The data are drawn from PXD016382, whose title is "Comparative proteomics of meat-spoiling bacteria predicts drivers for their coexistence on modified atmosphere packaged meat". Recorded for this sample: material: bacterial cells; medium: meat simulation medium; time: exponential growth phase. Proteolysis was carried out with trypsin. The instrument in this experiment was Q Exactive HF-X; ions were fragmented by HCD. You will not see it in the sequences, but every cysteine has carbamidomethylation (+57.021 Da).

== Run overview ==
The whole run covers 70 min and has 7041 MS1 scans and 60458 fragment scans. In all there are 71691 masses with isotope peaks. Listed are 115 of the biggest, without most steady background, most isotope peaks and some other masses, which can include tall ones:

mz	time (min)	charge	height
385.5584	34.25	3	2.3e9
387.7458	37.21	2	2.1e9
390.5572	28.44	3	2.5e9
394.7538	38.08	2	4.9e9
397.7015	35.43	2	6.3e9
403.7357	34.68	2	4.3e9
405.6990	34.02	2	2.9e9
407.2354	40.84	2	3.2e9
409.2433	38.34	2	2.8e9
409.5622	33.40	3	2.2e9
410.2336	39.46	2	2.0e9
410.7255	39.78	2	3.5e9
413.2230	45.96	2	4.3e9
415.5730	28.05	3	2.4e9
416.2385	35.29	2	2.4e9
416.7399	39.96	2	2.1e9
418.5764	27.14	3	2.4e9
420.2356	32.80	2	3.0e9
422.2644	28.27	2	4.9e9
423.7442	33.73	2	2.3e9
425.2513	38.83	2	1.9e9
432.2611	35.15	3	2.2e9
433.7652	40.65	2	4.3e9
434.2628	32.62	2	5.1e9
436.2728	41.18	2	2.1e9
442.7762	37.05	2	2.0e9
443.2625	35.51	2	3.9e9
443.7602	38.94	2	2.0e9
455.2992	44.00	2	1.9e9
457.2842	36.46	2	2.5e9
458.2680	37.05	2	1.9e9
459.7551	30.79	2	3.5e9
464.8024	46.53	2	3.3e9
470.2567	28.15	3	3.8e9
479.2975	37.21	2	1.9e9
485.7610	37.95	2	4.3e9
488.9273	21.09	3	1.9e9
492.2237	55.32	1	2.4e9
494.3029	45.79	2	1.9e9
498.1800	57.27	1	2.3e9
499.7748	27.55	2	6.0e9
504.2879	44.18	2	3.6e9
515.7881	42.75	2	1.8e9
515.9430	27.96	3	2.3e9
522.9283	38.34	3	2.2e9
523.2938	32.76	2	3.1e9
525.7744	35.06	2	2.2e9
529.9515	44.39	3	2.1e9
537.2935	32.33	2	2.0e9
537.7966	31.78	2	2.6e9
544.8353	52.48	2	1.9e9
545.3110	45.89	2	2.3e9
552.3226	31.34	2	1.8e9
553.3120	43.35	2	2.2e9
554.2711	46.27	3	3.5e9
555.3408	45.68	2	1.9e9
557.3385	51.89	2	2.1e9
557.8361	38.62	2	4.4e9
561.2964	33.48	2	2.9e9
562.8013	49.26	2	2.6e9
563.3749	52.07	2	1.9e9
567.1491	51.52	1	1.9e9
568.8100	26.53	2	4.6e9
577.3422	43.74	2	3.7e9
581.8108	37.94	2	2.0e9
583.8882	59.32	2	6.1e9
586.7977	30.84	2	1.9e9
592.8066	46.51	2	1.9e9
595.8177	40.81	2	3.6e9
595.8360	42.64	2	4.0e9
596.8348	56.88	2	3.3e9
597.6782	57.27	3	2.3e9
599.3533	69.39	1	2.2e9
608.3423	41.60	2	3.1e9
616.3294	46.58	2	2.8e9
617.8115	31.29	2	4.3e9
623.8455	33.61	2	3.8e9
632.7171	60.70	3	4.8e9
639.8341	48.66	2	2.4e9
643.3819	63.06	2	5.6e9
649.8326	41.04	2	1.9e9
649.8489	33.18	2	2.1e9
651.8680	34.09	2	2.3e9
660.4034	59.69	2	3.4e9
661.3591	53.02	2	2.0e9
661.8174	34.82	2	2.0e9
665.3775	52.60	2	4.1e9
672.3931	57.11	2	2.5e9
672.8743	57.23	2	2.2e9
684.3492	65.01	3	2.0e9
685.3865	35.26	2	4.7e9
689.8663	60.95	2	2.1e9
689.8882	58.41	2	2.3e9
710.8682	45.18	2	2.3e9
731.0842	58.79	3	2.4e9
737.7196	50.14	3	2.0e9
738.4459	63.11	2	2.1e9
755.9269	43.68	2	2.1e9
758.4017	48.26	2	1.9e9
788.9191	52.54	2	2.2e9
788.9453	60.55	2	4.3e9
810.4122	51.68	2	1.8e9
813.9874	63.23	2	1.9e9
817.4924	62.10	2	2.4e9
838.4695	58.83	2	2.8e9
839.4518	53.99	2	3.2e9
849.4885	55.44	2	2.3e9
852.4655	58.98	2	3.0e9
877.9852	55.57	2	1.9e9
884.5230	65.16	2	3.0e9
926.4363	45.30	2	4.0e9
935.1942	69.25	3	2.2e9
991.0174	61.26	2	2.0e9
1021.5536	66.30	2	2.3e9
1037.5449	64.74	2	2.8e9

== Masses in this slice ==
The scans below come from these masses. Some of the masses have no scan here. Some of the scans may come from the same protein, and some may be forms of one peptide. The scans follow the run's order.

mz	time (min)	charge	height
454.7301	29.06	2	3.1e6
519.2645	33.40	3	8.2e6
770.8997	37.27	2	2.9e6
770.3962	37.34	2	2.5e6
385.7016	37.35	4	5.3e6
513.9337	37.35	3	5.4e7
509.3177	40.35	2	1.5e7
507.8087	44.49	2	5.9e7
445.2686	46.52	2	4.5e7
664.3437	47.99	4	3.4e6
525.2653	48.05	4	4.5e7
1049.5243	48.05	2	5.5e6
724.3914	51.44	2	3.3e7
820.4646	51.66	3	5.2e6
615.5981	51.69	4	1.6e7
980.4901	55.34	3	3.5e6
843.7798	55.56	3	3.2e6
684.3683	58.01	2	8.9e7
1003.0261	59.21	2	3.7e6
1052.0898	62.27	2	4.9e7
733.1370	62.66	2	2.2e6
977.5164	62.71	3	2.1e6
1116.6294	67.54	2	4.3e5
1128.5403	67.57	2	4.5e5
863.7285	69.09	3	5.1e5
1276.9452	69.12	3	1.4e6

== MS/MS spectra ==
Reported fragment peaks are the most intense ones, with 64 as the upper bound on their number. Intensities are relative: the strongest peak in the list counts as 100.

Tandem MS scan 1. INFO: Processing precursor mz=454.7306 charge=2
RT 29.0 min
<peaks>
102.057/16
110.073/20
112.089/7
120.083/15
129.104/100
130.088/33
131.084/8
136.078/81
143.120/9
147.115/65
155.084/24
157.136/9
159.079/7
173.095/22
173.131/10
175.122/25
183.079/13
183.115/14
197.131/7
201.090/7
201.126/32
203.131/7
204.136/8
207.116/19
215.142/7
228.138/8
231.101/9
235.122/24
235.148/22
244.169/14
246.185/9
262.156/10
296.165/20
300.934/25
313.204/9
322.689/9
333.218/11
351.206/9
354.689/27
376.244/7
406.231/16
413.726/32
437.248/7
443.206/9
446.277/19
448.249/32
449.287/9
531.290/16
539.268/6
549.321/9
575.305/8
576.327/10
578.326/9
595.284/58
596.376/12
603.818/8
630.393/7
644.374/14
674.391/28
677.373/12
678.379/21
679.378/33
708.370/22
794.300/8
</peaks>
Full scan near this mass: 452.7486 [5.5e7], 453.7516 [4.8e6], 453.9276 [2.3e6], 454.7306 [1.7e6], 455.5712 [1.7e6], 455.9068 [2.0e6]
Leading candidate: EALM[Oxidation]DSVK
Confidence: 0.99
From: asparagine synthase (glutamine-hydrolyzing) (asnB, A0A1D2LRT6)
Marked peaks: 147.115 = y1 | 246.185 = y2 | 333.218 = y3 | 448.249 = y4 | 595.284 = y5 | 708.370 = y6 | 354.689 = y6++ | 201.090 = b2 | 129.104 = y1-H2O | 130.088 = y1-NH3 | 644.374 = y6-CH4SO | 322.689 = y6-CH4SO++ | 183.079 = b2-H2O | 296.165 = b3-H2O | 443.206 = b4-H2O | 102.057 = a1 | 173.095 = a2

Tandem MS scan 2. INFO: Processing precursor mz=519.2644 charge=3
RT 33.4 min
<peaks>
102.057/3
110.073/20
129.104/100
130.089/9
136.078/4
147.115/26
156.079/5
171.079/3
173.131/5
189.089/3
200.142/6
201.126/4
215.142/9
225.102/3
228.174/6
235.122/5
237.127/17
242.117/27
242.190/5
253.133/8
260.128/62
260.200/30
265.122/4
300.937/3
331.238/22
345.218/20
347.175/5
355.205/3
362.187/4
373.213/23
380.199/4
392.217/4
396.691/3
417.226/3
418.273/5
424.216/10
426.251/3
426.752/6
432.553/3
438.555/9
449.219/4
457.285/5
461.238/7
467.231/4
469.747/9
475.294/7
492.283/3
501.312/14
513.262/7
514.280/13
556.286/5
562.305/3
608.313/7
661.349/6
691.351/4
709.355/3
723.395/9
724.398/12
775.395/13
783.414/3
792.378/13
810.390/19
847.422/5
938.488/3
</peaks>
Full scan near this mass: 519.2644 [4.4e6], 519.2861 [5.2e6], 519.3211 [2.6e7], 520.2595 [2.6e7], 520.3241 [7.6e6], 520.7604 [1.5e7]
Leading candidate: EIHSLEPGHYM[Oxidation]VK
Confidence: 0.99
From: asparagine synthase (glutamine-hydrolyzing) (asnB, A0A1D2LRT6)
Marked peaks: 147.115 = y1 | 556.286 = y4 | 347.175 = y5++ | 847.422 = y7 | 424.216 = y7++ | 438.555 = y11+++ | 380.199 = b3 | 467.231 = b4 | 709.355 = b6 | 129.104 = y1-H2O | 130.089 = y1-NH3 | 228.174 = y2-H2O | 392.217 = y7-CH4SO++ | 362.187 = b3-H2O | 449.219 = b4-H2O | 562.305 = b5-H2O | 691.351 = b6-H2O | 102.057 = a1 | 215.142 = a2 | 513.262 = precursor-H2O+++ | 110.073 = imm. H | 136.078 = imm. Y
Likely also present: TYNFPQNR [z=2] - 265.122 = b2 | 417.226 = y3 | 514.280 = y4 | 661.349 = y5 | 775.395 = y6

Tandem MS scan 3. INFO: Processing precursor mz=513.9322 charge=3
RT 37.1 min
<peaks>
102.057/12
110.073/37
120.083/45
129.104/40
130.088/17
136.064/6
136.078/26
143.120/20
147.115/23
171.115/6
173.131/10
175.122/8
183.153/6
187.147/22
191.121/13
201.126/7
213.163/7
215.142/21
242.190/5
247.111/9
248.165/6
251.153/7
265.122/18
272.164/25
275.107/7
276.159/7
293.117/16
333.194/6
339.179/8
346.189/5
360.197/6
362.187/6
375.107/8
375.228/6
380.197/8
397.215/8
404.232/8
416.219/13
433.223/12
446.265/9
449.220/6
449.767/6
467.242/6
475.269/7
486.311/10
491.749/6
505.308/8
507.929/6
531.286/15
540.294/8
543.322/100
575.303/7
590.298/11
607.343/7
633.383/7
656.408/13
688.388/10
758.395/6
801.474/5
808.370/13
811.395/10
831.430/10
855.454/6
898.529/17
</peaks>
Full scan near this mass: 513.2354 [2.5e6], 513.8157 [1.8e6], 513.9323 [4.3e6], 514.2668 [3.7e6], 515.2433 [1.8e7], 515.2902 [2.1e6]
Against scan 2, the neutral mass is about 16.00 Da lighter. The peaks in common include that scan's b3 and y1. Moved by the same mass, divided by the ion's charge: scan 2's y4 to 540.294, y5++ to 339.179, y7 to 831.430, y7++ to 416.219, y11+++ to 433.223.
Leading candidate: EIHSLEPGHYMVK
Confidence: 0.90
From: asparagine synthase (glutamine-hydrolyzing) (asnB, A0A1D2LRT6)
Marked peaks: 147.115 = y1 | 540.294 = y4 | 339.179 = y5++ | 831.430 = y7 | 416.219 = y7++ | 433.223 = y11+++ | 380.197 = b3 | 129.104 = y1-H2O | 130.088 = y1-NH3 | 360.197 = y3-NH3 | 362.187 = b3-H2O | 449.220 = b4-H2O | 491.749 = b9-H2O++ | 102.057 = a1 | 215.142 = a2 | 507.929 = precursor-H2O+++ | 397.215 = LEPG internal | 110.073 = imm. H | 136.078 = imm. Y
Likely also present: KPIIAGNWK [z=2] - 333.194 = y2 | 575.303 = y5 | 688.388 = y6 | 801.474 = y7 | 898.529 = y8

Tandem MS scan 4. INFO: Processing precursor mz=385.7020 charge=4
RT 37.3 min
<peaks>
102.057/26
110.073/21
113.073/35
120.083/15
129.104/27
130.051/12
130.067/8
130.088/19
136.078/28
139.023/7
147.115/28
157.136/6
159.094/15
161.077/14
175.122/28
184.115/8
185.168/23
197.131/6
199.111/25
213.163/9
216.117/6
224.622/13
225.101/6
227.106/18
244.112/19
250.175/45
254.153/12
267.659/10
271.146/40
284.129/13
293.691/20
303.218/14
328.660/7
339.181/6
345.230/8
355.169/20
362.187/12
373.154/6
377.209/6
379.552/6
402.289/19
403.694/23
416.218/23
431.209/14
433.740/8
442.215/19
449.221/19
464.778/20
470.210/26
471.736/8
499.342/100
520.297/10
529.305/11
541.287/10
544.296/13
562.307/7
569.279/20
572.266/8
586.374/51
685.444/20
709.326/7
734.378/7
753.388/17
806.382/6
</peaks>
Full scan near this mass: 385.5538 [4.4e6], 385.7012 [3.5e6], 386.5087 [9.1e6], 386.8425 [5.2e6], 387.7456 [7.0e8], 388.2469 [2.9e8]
The same neutral mass as scan 3, in a different charge state and at about the same time. The peaks in common include that scan's y1, y5++ and y7++.
Leading candidate: EIHSLEPGHYMVK
Confidence: 0.90
From: asparagine synthase (glutamine-hydrolyzing) (asnB, A0A1D2LRT6)
Marked peaks: 147.115 = y1 | 339.181 = y5++ | 734.378 = y6 | 416.218 = y7++ | 130.088 = y1-NH3 | 471.736 = y8-H2O++ | 362.187 = b3-H2O | 449.221 = b4-H2O | 562.307 = b5-H2O | 102.057 = a1 | 110.073 = imm. H | 136.078 = imm. Y

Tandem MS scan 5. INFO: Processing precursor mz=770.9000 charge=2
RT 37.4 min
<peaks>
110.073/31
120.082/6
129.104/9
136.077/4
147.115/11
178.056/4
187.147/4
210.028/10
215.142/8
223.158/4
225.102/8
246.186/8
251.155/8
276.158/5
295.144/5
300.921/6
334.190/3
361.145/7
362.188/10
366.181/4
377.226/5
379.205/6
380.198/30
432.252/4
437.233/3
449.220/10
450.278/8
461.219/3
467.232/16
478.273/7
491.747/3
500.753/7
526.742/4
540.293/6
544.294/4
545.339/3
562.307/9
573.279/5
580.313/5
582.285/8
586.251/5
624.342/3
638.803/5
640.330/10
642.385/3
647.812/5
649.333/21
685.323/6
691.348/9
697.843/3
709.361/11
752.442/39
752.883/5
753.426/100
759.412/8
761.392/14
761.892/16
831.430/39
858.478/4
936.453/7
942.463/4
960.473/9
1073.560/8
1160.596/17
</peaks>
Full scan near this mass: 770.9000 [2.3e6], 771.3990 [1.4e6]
Leading candidate: EIHSLEPGHYMVK selected as M+1
Confidence: 0.99
From: asparagine synthase (glutamine-hydrolyzing) (asnB, A0A1D2LRT6)
Marked peaks: 147.115 = y1 | 246.186 = y2 | 377.226 = y3 | 540.293 = y4 | 831.430 = y7 | 960.473 = y8 | 1073.560 = y9 | 1160.596 = y10 | 649.333 = y11++ | 380.198 = b3 | 467.232 = b4 | 580.313 = b5 | 709.361 = b6 | 500.753 = b9++ | 582.285 = b10++ | 647.812 = b11++ | 129.104 = y1-H2O | 942.463 = y8-H2O | 640.330 = y11-H2O++ | 362.188 = b3-H2O | 449.220 = b4-H2O | 562.307 = b5-H2O | 691.348 = b6-H2O | 491.747 = b9-H2O++ | 573.279 = b10-H2O++ | 638.803 = b11-H2O++ | 215.142 = a2 | 761.392 = precursor-H2O++ | 223.158 = IH-CO internal | 225.102 = HS internal | 251.155 = IH internal | 586.251 = PGHYM internal | 685.323 = PGHYMV internal | 110.073 = imm. H | 136.077 = imm. Y | 761.892 = precursor-H2O++ isotope

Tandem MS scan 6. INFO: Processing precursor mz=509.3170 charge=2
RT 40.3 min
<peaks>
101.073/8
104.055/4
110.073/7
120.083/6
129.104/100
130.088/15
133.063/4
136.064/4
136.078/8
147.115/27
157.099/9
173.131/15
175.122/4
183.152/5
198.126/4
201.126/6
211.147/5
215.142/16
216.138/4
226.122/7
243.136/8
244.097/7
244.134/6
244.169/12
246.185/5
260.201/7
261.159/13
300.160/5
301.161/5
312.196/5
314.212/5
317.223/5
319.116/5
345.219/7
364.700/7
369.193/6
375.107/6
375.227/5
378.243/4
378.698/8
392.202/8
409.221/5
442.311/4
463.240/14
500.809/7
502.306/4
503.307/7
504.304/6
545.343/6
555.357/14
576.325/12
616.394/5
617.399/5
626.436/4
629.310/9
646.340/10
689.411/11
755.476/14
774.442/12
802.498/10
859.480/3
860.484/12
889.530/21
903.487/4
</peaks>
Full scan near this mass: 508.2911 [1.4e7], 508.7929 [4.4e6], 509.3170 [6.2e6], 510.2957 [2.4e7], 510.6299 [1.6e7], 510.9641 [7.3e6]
Leading candidate: KSLLLAMNK
Confidence: 0.99
From: asparagine synthase (glutamine-hydrolyzing) (asnB, A0A1D2LRT6)
Marked peaks: 147.115 = y1 | 261.159 = y2 | 392.202 = y3 | 463.240 = y4 | 576.325 = y5 | 689.411 = y6 | 802.498 = y7 | 889.530 = y8 | 216.138 = b2 | 442.311 = b4 | 626.436 = b6 | 129.104 = y1-H2O | 130.088 = y1-NH3 | 244.134 = y2-NH3 | 198.126 = b2-H2O | 312.196 = b3-NH3 | 500.809 = precursor-NH3++ | 314.212 = SLL internal | 104.055 = imm. M

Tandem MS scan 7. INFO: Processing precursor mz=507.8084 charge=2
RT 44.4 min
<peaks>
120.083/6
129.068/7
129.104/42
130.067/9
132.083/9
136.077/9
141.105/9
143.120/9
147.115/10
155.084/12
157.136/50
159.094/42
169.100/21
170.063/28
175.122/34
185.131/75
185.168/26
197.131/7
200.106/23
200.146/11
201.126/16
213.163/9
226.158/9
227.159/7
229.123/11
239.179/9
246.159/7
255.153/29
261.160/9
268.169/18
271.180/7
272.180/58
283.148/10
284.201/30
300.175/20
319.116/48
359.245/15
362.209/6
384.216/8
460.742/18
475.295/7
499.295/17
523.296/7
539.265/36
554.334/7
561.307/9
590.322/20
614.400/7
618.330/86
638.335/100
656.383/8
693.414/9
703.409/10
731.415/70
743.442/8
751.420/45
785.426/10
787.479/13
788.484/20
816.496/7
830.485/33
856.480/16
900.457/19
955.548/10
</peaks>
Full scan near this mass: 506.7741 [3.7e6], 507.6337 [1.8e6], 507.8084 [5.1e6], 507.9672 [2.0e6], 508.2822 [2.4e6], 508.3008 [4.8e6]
Leading candidate: ALVIGSDIAR
Confidence: 0.99
From: Hydroxymethylglutaryl-CoA synthase (mvaS, A0A1D2L756)
Marked peaks: 175.122 = y1 | 246.159 = y2 | 359.245 = y3 | 561.307 = y5 | 618.330 = y6 | 731.415 = y7 | 830.485 = y8 | 185.131 = b2 | 284.201 = b3 | 157.136 = a2 | 499.295 = precursor-NH3++

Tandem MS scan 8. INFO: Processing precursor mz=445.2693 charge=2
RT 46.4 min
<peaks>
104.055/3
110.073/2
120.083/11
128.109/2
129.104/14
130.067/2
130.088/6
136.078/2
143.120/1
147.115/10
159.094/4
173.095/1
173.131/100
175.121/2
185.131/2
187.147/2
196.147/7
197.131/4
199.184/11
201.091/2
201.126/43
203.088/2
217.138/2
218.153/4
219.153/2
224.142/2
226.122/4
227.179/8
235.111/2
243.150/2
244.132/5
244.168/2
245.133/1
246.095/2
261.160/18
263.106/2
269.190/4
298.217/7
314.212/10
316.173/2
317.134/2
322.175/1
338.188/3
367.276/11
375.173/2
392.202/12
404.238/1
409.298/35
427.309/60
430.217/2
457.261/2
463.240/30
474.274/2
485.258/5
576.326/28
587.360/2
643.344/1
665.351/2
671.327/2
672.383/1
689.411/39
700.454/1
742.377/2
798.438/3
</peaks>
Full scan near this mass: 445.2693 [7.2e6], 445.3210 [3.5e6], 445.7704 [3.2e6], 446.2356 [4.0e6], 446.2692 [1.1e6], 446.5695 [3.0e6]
Compared with scan 6, this peptide measures about 128.10 Da lighter. Shared peaks include that scan's y1, y2, y3, y4, y5 and y6. Shifted by that mass: scan 6's b4 to 314.212 (b3 here).
Leading candidate: SLLLAMNK
Confidence: 0.99
From: asparagine synthase (glutamine-hydrolyzing) (asnB, A0A1D2LRT6)
Marked peaks: 147.115 = y1 | 261.160 = y2 | 392.202 = y3 | 463.240 = y4 | 576.326 = y5 | 689.411 = y6 | 201.126 = b2 | 314.212 = b3 | 129.104 = y1-H2O | 130.088 = y1-NH3 | 243.150 = y2-H2O | 244.132 = y2-NH3 | 375.173 = y3-NH3 | 672.383 = y6-NH3 | 173.131 = a2 | 185.131 = LA internal | 199.184 = LL-CO internal | 203.088 = AM internal | 227.179 = LL internal | 246.095 = MN internal | 298.217 = LLA internal | 316.173 = LAM internal | 317.134 = AMN internal | 430.217 = LAMN internal | 104.055 = imm. M

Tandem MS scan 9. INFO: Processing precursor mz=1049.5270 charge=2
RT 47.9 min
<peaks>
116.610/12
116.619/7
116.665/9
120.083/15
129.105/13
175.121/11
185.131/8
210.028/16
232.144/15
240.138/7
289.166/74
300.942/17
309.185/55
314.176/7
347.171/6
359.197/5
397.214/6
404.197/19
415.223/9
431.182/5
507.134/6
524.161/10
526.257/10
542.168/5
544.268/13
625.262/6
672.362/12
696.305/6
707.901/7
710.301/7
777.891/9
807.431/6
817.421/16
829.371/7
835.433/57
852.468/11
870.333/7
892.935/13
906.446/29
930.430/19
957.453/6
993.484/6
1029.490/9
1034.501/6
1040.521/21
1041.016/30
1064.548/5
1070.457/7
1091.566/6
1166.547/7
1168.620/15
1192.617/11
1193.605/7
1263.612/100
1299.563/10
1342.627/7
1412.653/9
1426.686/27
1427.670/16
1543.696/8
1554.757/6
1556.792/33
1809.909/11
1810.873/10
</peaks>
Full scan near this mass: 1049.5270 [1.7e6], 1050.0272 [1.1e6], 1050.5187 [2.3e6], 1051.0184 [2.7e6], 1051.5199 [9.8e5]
Leading candidate: LSIVDVENGHQPLAYDDGR
Confidence: 0.90
From: asparagine synthase (glutamine-hydrolyzing) (asnB, A0A1D2LRT6)
Marked peaks: 175.121 = y1 | 232.144 = y2 | 347.171 = y3 | 625.262 = y5 | 696.305 = y6 | 906.446 = y8 | 1034.501 = y9 | 1342.627 = y12 | 892.935 = y16++ | 1064.548 = b10 | 1192.617 = b11 | 852.468 = b8-H2O | 1040.521 = precursor-H2O++ | 1041.016 = precursor-NH3++
Likely also present: SKEVLMLTQTVCPYCDR [z=2] - 710.301 = y5 | 870.333 = y6 | 1070.457 = y8 | 1299.563 = y10 | 1412.653 = y11 | 1543.696 = y12 | 1810.873 = b15

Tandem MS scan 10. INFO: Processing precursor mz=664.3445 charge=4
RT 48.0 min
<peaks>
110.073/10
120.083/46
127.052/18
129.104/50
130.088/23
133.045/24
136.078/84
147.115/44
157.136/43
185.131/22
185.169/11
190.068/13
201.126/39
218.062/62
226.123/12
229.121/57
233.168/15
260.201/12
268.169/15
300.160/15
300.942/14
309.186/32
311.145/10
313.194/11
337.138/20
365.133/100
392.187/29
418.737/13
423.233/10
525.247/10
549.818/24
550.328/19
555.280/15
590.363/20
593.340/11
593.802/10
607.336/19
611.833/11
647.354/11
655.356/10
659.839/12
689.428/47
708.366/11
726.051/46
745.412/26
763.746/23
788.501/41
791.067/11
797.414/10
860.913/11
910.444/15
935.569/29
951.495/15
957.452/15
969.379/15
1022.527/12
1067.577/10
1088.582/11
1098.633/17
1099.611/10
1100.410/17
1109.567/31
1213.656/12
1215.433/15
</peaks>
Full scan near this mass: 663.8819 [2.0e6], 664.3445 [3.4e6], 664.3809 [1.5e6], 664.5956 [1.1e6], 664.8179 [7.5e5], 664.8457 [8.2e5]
Leading candidate: CGFIGCINNKPVAISADDKAVFEK selected as M+1
Confidence: 0.85
From: asparagine synthase (glutamine-hydrolyzing) (asnB, A0A1D2LRT6)
Marked peaks: 147.115 = y1 | 423.233 = y3 | 593.340 = y5 | 418.737 = y7++ | 951.495 = y8 | 1022.527 = y9 | 1109.567 = y10 | 555.280 = y10++ | 611.833 = y11++ | 647.354 = y12++ | 745.412 = y14++ | 1088.582 = y20++ | 726.051 = y20+++ | 763.746 = y21+++ | 218.062 = b2 | 365.133 = b3 | 129.104 = y1-H2O | 130.088 = y1-NH3 | 133.045 = a1 | 190.068 = a2 | 337.138 = a3 | 659.839 = precursor-NH3++++ | 268.169 = PVA internal | 120.083 = imm. F

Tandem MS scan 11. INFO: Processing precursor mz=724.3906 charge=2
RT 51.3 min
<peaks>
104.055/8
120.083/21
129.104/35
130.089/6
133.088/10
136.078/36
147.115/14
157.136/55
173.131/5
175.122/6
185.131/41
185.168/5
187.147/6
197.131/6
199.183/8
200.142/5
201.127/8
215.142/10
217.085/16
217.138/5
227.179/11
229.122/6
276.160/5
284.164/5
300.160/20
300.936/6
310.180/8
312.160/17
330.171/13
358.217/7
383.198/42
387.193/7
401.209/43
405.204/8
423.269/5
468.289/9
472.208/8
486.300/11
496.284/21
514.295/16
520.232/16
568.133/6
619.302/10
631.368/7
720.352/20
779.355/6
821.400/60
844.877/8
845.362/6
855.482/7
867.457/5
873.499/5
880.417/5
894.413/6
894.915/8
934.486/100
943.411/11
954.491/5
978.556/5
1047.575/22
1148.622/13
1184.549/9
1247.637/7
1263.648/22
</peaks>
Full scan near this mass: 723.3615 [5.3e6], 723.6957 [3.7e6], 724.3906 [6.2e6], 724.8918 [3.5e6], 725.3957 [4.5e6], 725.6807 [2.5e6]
Leading candidate: ALDTIITTVDEEK
Confidence: 0.99
From: Hydroxymethylglutaryl-CoA synthase (mvaS, A0A1D2L756)
Marked peaks: 147.115 = y1 | 276.160 = y2 | 405.204 = y3 | 520.232 = y4 | 619.302 = y5 | 720.352 = y6 | 821.400 = y7 | 934.486 = y8 | 1047.575 = y9 | 1148.622 = y10 | 1263.648 = y11 | 185.131 = b2 | 300.160 = b3 | 401.209 = b4 | 514.295 = b5 | 129.104 = y1-H2O | 130.089 = y1-NH3 | 387.193 = y3-H2O | 383.198 = b4-H2O | 496.284 = b5-H2O | 157.136 = a2 | 486.300 = a5 | 173.131 = TV-CO internal | 187.147 = TI-CO internal | 197.131 = TI-H2O internal | 199.183 = II-CO internal | 201.127 = TV internal | 215.142 = TI internal | 217.085 = DT internal | 227.179 = II internal | 229.122 = LD internal | 312.160 = LDT-H2O internal | 330.171 = LDT internal
Likely also present: KYPVLNASIDDSSDEIIYK [z=3] - 310.180 = y2 | 423.269 = y3 | 867.457 = y7 | 873.499 = b8 | 954.491 = y8 | 1184.549 = y10

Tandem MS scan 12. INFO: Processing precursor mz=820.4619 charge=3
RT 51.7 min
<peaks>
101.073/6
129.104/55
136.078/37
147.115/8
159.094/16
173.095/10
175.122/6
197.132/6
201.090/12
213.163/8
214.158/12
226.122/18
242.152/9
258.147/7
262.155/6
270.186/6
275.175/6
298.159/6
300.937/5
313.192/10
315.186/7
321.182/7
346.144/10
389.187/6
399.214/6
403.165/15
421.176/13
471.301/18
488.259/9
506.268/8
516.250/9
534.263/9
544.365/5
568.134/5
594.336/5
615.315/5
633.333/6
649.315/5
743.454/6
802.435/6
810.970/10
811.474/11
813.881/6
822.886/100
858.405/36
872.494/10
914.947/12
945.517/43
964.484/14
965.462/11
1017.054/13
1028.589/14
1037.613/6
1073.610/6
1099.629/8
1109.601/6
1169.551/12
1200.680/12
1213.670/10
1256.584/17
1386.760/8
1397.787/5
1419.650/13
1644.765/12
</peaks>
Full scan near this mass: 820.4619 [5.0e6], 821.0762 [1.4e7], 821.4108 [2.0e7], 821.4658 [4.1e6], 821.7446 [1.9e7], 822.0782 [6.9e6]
Leading candidate: KIGQPVEITAYWKPTFEPVQK
Confidence: 0.90
From: asparagine synthase (glutamine-hydrolyzing) (asnB, A0A1D2LRT6)
Marked peaks: 147.115 = y1 | 275.175 = y2 | 471.301 = y4 | 945.517 = y8 | 1073.610 = y9 | 1017.054 = y17++ | 1109.601 = y19++ | 1037.613 = b10 | 1200.680 = b11 | 1386.760 = b12 | 129.104 = y1-H2O | 258.147 = y2-NH3 | 101.073 = imm. Q | 136.078 = imm. Y | 159.094 = imm. W
Likely also present: EAYGIVLAPQYSGFSTQSYHSR [z=3] - 175.122 = y1 | 201.090 = b2 | 262.155 = y2 | 399.214 = y3 | 421.176 = b4 | 534.263 = b5 | 633.333 = b6 | 649.315 = y5 | 965.462 = y8 | 1169.551 = y10 | 1256.584 = y11 | 1419.650 = y12 | 1644.765 = y14

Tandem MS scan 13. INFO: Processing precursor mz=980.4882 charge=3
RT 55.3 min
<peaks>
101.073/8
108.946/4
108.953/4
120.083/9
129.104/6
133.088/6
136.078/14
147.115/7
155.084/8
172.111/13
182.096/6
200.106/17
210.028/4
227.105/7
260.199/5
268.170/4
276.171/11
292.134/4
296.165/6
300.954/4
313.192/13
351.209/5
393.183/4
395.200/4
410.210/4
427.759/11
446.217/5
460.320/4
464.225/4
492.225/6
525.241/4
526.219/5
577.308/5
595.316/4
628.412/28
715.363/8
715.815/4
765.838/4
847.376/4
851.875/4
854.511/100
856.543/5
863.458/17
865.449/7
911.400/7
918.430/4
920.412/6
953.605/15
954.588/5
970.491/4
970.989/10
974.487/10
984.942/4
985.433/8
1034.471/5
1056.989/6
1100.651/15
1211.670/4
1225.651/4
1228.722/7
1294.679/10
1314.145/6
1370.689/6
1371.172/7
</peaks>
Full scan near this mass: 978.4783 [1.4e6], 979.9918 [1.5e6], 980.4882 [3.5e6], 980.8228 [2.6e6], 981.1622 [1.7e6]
Leading candidate: QAIDDESLQHYM[Oxidation]TYQFVPEPASIIK
Confidence: 0.90
From: asparagine synthase (glutamine-hydrolyzing) (asnB, A0A1D2LRT6)
Marked peaks: 147.115 = y1 | 260.199 = y2 | 460.320 = y4 | 628.412 = y6 | 854.511 = y8 | 427.759 = y8++ | 1100.651 = y10 | 1228.722 = y11 | 970.491 = y16++ | 1314.145 = y22++ | 1370.689 = y23++ | 200.106 = b2 | 313.192 = b3 | 920.412 = b15++ | 129.104 = y1-H2O | 182.096 = b2-H2O | 296.165 = b3-NH3 | 410.210 = b4-H2O | 525.241 = b5-H2O | 526.219 = b5-NH3 | 715.815 = b12-NH3++ | 765.838 = b13-H2O++ | 847.376 = b14-H2O++ | 911.400 = b15-H2O++ | 984.942 = b16-H2O++ | 985.433 = b16-NH3++ | 1034.471 = b17-H2O++ | 101.073 = a1 | 172.111 = a2 | 974.487 = precursor-H2O+++ | 227.105 = PE internal | 292.134 = YQ internal | 393.183 = TYQ internal | 395.200 = PEPA internal | 595.316 = PEPASI internal | 120.083 = imm. F | 136.078 = imm. Y | 970.989 = y16++ isotope

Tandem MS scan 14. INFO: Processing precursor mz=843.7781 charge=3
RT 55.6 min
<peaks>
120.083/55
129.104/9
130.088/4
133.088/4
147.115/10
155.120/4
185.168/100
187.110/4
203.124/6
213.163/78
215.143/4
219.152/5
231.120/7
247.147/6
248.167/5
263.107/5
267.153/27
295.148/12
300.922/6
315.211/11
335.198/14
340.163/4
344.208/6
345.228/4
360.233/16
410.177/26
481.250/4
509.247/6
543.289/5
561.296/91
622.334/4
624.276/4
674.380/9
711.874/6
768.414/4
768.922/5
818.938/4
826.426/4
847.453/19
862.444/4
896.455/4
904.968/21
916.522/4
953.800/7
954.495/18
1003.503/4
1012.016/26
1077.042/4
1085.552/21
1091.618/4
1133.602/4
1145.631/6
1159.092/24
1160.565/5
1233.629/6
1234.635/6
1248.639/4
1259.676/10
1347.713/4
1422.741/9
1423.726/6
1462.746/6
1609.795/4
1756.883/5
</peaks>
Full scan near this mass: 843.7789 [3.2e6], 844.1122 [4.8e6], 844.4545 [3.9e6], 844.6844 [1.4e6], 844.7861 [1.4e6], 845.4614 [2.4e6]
Leading candidate: IVFFDVDGTLYNTQNKIPESTK
Confidence: 0.99
From: Cof-type HAD-IIB family hydrolase (ykrA, A0A1D2LTI8)
Marked peaks: 147.115 = y1 | 248.167 = y2 | 335.198 = y3 | 561.296 = y5 | 674.380 = y6 | 916.522 = y8 | 1145.631 = y10 | 1259.676 = y11 | 1422.741 = y12 | 711.874 = y12++ | 768.414 = y13++ | 818.938 = y14++ | 847.453 = y15++ | 904.968 = y16++ | 954.495 = y17++ | 1012.016 = y18++ | 1085.552 = y19++ | 1159.092 = y20++ | 213.163 = b2 | 360.233 = b3 | 622.334 = b5 | 129.104 = y1-H2O | 130.088 = y1-NH3 | 543.289 = y5-H2O | 896.455 = y16-NH3++ | 1003.503 = y18-NH3++ | 1077.042 = y19-NH3++ | 185.168 = a2 | 215.143 = TL internal | 219.152 = VF-CO internal | 247.147 = VF internal | 263.107 = FD internal | 267.153 = FF-CO internal | 295.148 = FF internal | 410.177 = FFD internal | 509.247 = VFFD internal | 120.083 = imm. F | 768.922 = y13++ isotope

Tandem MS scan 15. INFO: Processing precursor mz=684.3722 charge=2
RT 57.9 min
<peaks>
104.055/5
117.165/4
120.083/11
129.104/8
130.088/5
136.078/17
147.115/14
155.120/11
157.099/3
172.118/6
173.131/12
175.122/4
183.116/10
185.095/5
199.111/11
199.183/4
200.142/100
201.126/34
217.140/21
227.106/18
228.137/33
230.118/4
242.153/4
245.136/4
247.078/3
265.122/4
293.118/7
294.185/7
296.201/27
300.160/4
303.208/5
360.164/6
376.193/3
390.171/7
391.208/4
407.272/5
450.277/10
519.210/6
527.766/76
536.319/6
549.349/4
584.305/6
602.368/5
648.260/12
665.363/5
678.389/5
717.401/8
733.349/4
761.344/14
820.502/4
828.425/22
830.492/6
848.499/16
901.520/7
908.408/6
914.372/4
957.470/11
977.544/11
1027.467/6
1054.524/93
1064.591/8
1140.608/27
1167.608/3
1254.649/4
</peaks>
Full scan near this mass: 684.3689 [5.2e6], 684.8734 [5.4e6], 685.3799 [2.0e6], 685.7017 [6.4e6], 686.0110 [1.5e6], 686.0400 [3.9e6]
Leading candidate: LSIPEYEELFK
Confidence: 0.90
From: Hydroxymethylglutaryl-CoA synthase (mvaS, A0A1D2L756)
Marked peaks: 147.115 = y1 | 294.185 = y2 | 407.272 = y3 | 536.319 = y4 | 665.363 = y5 | 828.425 = y6 | 957.470 = y7 | 1054.524 = y8 | 527.766 = y8++ | 1167.608 = y9 | 584.305 = y9++ | 1254.649 = y10 | 201.126 = b2 | 129.104 = y1-H2O | 130.088 = y1-NH3 | 183.116 = b2-H2O | 296.201 = b3-H2O | 173.131 = a2 | 199.111 = PE-CO internal | 227.106 = PE internal | 265.122 = EY-CO internal | 293.118 = EY internal | 390.171 = PEY internal | 648.260 = PEYEE internal | 761.344 = PEYEEL internal | 120.083 = imm. F | 136.078 = imm. Y

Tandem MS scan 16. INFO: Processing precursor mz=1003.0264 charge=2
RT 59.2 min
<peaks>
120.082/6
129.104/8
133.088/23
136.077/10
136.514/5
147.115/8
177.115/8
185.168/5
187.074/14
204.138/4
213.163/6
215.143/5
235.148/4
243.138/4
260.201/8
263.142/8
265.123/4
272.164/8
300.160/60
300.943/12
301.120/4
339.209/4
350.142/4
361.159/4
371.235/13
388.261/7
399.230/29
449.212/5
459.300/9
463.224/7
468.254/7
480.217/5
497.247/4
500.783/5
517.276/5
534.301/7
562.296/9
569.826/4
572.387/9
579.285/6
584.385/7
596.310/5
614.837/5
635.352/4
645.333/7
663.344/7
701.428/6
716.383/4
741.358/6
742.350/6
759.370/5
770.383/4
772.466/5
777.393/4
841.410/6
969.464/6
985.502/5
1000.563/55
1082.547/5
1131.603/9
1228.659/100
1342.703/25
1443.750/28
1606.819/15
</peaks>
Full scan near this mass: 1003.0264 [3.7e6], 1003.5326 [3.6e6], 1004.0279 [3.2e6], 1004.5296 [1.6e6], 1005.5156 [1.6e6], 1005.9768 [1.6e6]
Leading candidate: GEIVYTNPMPMAELAQLK
Confidence: 0.99
From: Cof-type HAD-IIB family hydrolase (ykrA, A0A1D2LTI8)
Marked peaks: 147.115 = y1 | 260.201 = y2 | 388.261 = y3 | 459.300 = y4 | 572.387 = y5 | 701.428 = y6 | 772.466 = y7 | 1000.563 = y9 | 500.783 = y9++ | 1131.603 = y10 | 1228.659 = y11 | 614.837 = y11++ | 1342.703 = y12 | 1443.750 = y13 | 1606.819 = y14 | 187.074 = b2 | 300.160 = b3 | 399.230 = b4 | 562.296 = b5 | 663.344 = b6 | 777.393 = b7 | 129.104 = y1-H2O | 371.235 = y3-NH3 | 645.333 = b6-H2O | 272.164 = a3 | 534.301 = a5 | 635.352 = a6 | 185.168 = IV-CO internal | 213.163 = IV internal | 215.143 = EI-CO internal | 235.148 = VY-CO internal | 243.138 = EI internal | 263.142 = VY internal | 265.123 = YT internal | 136.077 = imm. Y

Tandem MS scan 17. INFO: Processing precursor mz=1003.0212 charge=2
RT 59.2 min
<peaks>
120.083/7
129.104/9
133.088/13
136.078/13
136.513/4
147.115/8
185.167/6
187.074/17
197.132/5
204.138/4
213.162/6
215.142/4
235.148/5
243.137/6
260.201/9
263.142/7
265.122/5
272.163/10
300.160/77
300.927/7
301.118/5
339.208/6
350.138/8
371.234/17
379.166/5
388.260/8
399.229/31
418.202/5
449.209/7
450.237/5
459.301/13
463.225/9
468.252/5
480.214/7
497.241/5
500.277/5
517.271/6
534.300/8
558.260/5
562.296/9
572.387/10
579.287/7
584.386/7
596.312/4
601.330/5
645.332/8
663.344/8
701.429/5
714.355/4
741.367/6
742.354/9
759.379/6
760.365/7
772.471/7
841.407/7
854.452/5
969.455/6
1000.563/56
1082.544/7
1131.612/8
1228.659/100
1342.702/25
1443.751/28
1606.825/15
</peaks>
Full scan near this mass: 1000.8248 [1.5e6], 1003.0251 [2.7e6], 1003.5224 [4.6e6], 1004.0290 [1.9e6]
Same precursor as scan 16 and at about the same time. Recurring here: that scan's y6, y7, y9, y10, y11, y12, y13 and y14.
Leading candidate: GEIVYTNPMPMAELAQLK
Confidence: 0.99
From: Cof-type HAD-IIB family hydrolase (ykrA, A0A1D2LTI8)
Marked peaks: 147.115 = y1 | 260.201 = y2 | 388.260 = y3 | 459.301 = y4 | 572.387 = y5 | 701.429 = y6 | 772.471 = y7 | 1000.563 = y9 | 1131.612 = y10 | 1228.659 = y11 | 1342.702 = y12 | 1443.751 = y13 | 1606.825 = y14 | 187.074 = b2 | 300.160 = b3 | 399.229 = b4 | 562.296 = b5 | 663.344 = b6 | 129.104 = y1-H2O | 371.234 = y3-NH3 | 645.332 = b6-H2O | 759.379 = b7-H2O | 760.365 = b7-NH3 | 272.163 = a3 | 534.300 = a5 | 185.167 = IV-CO internal | 213.162 = IV internal | 215.142 = EI-CO internal | 235.148 = VY-CO internal | 243.137 = EI internal | 263.142 = VY internal | 265.122 = YT internal | 379.166 = YTN internal | 136.078 = imm. Y

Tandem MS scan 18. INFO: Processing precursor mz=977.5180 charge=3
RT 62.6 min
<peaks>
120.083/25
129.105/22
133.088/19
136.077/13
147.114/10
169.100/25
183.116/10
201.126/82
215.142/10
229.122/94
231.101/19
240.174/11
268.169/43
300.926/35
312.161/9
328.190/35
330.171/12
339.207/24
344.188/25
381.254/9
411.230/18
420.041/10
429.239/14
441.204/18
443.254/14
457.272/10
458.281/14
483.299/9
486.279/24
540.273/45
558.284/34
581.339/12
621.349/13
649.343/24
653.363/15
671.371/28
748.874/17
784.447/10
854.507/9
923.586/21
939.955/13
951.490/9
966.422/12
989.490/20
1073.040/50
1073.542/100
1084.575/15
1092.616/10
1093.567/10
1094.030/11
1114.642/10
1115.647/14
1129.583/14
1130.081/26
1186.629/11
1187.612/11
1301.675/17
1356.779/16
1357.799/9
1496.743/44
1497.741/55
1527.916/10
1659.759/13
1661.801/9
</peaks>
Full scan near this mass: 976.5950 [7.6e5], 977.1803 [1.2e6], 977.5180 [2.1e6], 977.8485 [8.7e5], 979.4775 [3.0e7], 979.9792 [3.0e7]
Leading candidate: DIVTEILPAVAFYPAEDYHQAFYKK selected as M+2
Confidence: 0.90
From: Peptide methionine sulfoxide reductase MsrA (msrA, A0A1D2LAT7)
Marked peaks: 147.114 = y1 | 1084.575 = y8 | 1496.743 = y12 | 748.874 = y12++ | 1129.583 = y19++ | 229.122 = b2 | 328.190 = b3 | 429.239 = b4 | 558.284 = b5 | 671.371 = b6 | 784.447 = b7 | 1073.040 = b19++ | 129.105 = y1-H2O | 411.230 = b4-H2O | 540.273 = b5-H2O | 653.363 = b6-H2O | 201.126 = a2 | 169.100 = PA internal | 231.101 = TE internal | 268.169 = PAV internal | 312.161 = VTE-H2O internal | 330.171 = VTE internal | 339.207 = PAVA internal | 344.188 = TEI internal | 381.254 = LPAV internal | 443.254 = IVTE internal | 457.272 = TEIL internal | 486.279 = PAVAF internal | 649.343 = PAVAFY internal | 120.083 = imm. F | 136.077 = imm. Y | 1073.542 = b19++ isotope | 1130.081 = y19++ isotope | 1497.741 = y12 isotope

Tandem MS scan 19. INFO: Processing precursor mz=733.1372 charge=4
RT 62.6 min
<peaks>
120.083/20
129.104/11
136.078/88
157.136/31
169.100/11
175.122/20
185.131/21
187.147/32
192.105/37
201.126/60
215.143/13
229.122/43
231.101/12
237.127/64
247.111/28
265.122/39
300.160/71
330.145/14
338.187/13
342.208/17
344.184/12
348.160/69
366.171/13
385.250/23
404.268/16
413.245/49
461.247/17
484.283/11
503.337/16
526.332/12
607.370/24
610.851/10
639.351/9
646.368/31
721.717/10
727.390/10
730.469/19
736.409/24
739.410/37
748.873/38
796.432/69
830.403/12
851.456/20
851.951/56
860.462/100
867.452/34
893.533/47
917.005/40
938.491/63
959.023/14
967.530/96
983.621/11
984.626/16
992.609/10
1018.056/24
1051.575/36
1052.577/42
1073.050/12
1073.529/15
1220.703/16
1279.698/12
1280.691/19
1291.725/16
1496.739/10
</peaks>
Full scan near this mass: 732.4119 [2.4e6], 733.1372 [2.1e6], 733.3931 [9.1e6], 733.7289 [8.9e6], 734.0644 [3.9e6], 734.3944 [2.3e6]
Leading candidate: DIVTEILPAVAFYPAEDYHQAFYKK selected as M+1
Confidence: 0.80
From: Peptide methionine sulfoxide reductase MsrA (msrA, A0A1D2LAT7), if the peptide is right
Marked peaks: 1496.739 = y12 | 748.873 = y12++ | 830.403 = y13++ | 938.491 = y24+++ | 229.122 = b2 | 1073.050 = b19++ | 129.104 = y1-H2O | 639.351 = y5-NH3 | 201.126 = a2 | 120.083 = imm. F | 136.078 = imm. Y

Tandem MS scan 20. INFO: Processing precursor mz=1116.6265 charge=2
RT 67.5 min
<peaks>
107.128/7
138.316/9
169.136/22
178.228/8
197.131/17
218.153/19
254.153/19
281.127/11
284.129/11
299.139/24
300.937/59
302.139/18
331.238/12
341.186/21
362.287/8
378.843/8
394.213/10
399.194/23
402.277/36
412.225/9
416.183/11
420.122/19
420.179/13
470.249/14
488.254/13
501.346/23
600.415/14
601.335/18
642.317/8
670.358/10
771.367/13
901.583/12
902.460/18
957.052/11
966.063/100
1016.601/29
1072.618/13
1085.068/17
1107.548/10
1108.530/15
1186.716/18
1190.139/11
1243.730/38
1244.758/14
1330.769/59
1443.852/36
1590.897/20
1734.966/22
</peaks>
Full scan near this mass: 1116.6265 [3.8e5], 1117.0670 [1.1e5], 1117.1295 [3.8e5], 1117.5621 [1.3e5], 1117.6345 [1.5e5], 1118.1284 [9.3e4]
Leading candidate: SDVPVGSFLSGGIDSTIVVALAK
Confidence: 0.99
From: asparagine synthase (glutamine-hydrolyzing) (asnB, A0A1D2LRT6)
Marked peaks: 218.153 = y2 | 331.238 = y3 | 402.277 = y4 | 501.346 = y5 | 600.415 = y6 | 901.583 = y9 | 1016.601 = y10 | 1186.716 = y12 | 1243.730 = y13 | 1330.769 = y14 | 1443.852 = y15 | 1590.897 = y16 | 1734.966 = y18 | 966.063 = y20++ | 302.139 = b3 | 399.194 = b4 | 642.317 = b7 | 902.460 = b9 | 957.052 = y20-H2O++ | 284.129 = b3-H2O | 771.367 = b8-H2O | 169.136 = VP-CO internal | 197.131 = VP internal | 254.153 = PVG internal | 341.186 = PVGS internal | 488.254 = PVGSF internal

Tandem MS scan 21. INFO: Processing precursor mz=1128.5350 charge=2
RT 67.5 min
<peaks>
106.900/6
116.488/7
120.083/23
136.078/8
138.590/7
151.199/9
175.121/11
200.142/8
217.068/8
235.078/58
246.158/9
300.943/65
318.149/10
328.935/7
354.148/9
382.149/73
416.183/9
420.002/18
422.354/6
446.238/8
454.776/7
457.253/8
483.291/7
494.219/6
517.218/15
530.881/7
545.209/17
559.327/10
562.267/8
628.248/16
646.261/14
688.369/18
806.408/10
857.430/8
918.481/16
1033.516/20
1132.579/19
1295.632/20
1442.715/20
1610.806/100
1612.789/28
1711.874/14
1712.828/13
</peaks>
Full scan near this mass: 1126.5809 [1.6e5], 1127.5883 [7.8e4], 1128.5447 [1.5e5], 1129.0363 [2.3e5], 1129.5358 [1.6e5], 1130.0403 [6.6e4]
Leading candidate: M[Oxidation]SFYTPAFYVDMVELAEAR
Confidence: 0.99
From: Hydroxymethylglutaryl-CoA synthase (mvaS, A0A1D2L756)
Marked peaks: 175.121 = y1 | 246.158 = y2 | 446.238 = y4 | 559.327 = y5 | 688.369 = y6 | 918.481 = y8 | 1033.516 = y9 | 1132.579 = y10 | 1295.632 = y11 | 1442.715 = y12 | 1610.806 = y14 | 235.078 = b2 | 382.149 = b3 | 545.209 = b4 | 646.261 = b5 | 217.068 = b2-H2O | 318.149 = b3-CH4SO | 628.248 = b5-H2O | 354.148 = a3 | 517.218 = a4 | 120.083 = imm. F | 136.078 = imm. Y

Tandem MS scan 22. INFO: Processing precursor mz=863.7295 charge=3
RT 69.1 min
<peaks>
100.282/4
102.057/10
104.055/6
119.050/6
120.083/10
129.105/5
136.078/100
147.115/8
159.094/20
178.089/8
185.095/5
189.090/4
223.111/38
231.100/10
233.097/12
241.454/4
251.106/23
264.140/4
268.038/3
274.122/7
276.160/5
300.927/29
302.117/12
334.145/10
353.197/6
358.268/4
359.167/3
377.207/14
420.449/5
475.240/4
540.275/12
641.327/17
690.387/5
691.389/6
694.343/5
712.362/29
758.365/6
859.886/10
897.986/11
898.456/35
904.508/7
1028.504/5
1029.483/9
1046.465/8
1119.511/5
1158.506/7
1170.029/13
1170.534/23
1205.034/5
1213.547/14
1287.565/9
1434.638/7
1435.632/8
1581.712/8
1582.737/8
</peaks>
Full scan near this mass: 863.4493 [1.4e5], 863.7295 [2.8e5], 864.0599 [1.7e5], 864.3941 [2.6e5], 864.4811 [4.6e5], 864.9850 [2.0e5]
Leading candidate: YSTEQYVHFFEEMWATYTEK
Confidence: 0.99
From: Hydroxymethylglutaryl-CoA synthase (mvaS, A0A1D2L756)
Marked peaks: 147.115 = y1 | 276.160 = y2 | 377.207 = y3 | 540.275 = y4 | 641.327 = y5 | 712.362 = y6 | 898.456 = y7 | 1029.483 = y8 | 1158.506 = y9 | 1287.565 = y10 | 1434.638 = y11 | 1581.712 = y12 | 859.886 = y13++ | 1119.511 = y17++ | 1170.029 = y18++ | 1213.547 = y19++ | 251.106 = b2 | 129.105 = y1-H2O | 694.343 = y6-H2O | 1046.465 = y16-NH3++ | 1205.034 = y19-NH3++ | 233.097 = b2-H2O | 334.145 = b3-H2O | 223.111 = a2 | 189.090 = ST internal | 231.100 = TE internal | 102.057 = imm. E | 104.055 = imm. M | 120.083 = imm. F | 136.078 = imm. Y | 159.094 = imm. W | 1170.534 = y18++ isotope | 1435.632 = y11 isotope

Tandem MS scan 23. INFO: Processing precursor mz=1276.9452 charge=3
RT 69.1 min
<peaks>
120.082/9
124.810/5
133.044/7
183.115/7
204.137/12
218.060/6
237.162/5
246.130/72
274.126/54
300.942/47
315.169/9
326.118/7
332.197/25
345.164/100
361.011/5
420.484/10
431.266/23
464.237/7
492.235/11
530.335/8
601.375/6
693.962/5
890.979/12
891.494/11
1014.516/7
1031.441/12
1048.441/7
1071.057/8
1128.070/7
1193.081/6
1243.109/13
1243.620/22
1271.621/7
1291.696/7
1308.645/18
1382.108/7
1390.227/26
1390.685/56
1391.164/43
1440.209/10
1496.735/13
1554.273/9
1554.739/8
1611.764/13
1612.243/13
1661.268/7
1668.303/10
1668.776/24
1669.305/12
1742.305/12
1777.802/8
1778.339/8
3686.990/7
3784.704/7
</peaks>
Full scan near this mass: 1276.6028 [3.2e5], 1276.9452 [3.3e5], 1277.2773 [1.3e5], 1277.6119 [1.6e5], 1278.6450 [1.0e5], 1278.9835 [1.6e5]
Leading candidate: CLAFNN[Deamidated]DNVYMTEDIMDFWRPLYSETAVVQGK selected as M+1
Confidence: 0.60
Next best: CLAFNNDN[Deamidated]VYMTEDIMDFWRPLYSETAVVQGK selected as M+1 (0.20); CLAFNNDNVYMTEDIMDFWRPLYSETAVVQGK selected as M+2 (0.05)
From: Hydroxymethylglutaryl-CoA synthase (mvaS, A0A1D2L756)
Marked peaks for the leading candidate: 204.137 = y2 | 332.197 = y3 | 431.266 = y4 | 530.335 = y5 | 601.375 = y6 | 1291.696 = y12 | 890.979 = y15++ | 1128.070 = y19++ | 1243.109 = y21++ | 1308.645 = y22++ | 1496.735 = y25++ | 1554.273 = y26++ | 1611.764 = y27++ | 1668.776 = y28++ | 1742.305 = y29++ | 1777.802 = y30++ | 274.126 = b2 | 345.164 = b3 | 492.235 = b4 | 315.169 = y3-NH3 | 1031.441 = b9-H2O | 133.044 = a1 | 246.130 = a2 | 464.237 = a4 | 120.082 = imm. F | 1243.620 = y21++ isotope

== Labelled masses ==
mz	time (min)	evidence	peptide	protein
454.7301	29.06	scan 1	EALM[Oxidation]DSVK	asnB
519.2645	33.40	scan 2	EIHSLEPGHYM[Oxidation]VK	asnB
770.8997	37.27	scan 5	EIHSLEPGHYMVK selected as M+1	asnB
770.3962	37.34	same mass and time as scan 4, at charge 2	EIHSLEPGHYMVK	asnB
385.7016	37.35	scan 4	EIHSLEPGHYMVK	asnB
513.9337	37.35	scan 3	EIHSLEPGHYMVK	asnB
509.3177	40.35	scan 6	KSLLLAMNK	asnB
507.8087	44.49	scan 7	ALVIGSDIAR	mvaS
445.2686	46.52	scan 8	SLLLAMNK	asnB
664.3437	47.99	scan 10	CGFIGCINNKPVAISADDKAVFEK selected as M+1	asnB
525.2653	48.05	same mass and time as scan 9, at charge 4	LSIVDVENGHQPLAYDDGR	asnB
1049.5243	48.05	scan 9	LSIVDVENGHQPLAYDDGR	asnB
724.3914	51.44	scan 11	ALDTIITTVDEEK	mvaS
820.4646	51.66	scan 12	KIGQPVEITAYWKPTFEPVQK	asnB
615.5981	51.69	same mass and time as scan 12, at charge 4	KIGQPVEITAYWKPTFEPVQK	asnB
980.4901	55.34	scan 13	QAIDDESLQHYM[Oxidation]TYQFVPEPASIIK	asnB
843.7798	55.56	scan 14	IVFFDVDGTLYNTQNKIPESTK	ykrA
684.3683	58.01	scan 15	LSIPEYEELFK	mvaS
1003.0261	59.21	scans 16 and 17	GEIVYTNPMPMAELAQLK	ykrA
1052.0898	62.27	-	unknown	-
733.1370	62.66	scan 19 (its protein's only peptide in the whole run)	DIVTEILPAVAFYPAEDYHQAFYKK selected as M+1 (uncertain)	msrA, if the peptide is right (rests on one peptide)
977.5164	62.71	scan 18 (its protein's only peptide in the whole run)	DIVTEILPAVAFYPAEDYHQAFYKK selected as M+2	msrA (rests on one peptide)
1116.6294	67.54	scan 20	SDVPVGSFLSGGIDSTIVVALAK	asnB
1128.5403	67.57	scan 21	M[Oxidation]SFYTPAFYVDMVELAEAR	mvaS
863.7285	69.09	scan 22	YSTEQYVHFFEEMWATYTEK	mvaS
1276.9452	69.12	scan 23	CLAFNN[Deamidated]DNVYMTEDIMDFWRPLYSETAVVQGK selected as M+1 (uncertain)	mvaS

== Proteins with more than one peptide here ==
- Scans 1, 2, 3, 4, 5, 6, 8, 9, 10, 12, 13 and 20: 9 peptides of asparagine synthase (glutamine-hydrolyzing) (asnB, A0A1D2LRT6). These scans cover residues 2-25, 53-71, 165-232, 243-250 and 255-277 of its 633 residues.
- Scans 7, 11, 15, 21, 22 and 23: 6 peptides of Hydroxymethylglutaryl-CoA synthase (mvaS, A0A1D2L756). These scans cover residues 8-26, 133-142, 168-219, 243-255 and 342-352 of its 388 residues.
- Scans 14, 16 and 17: 2 peptides of Cof-type HAD-IIB family hydrolase (ykrA, A0A1D2LTI8). These scans cover residues 4-25 and 73-90 of its 256 residues.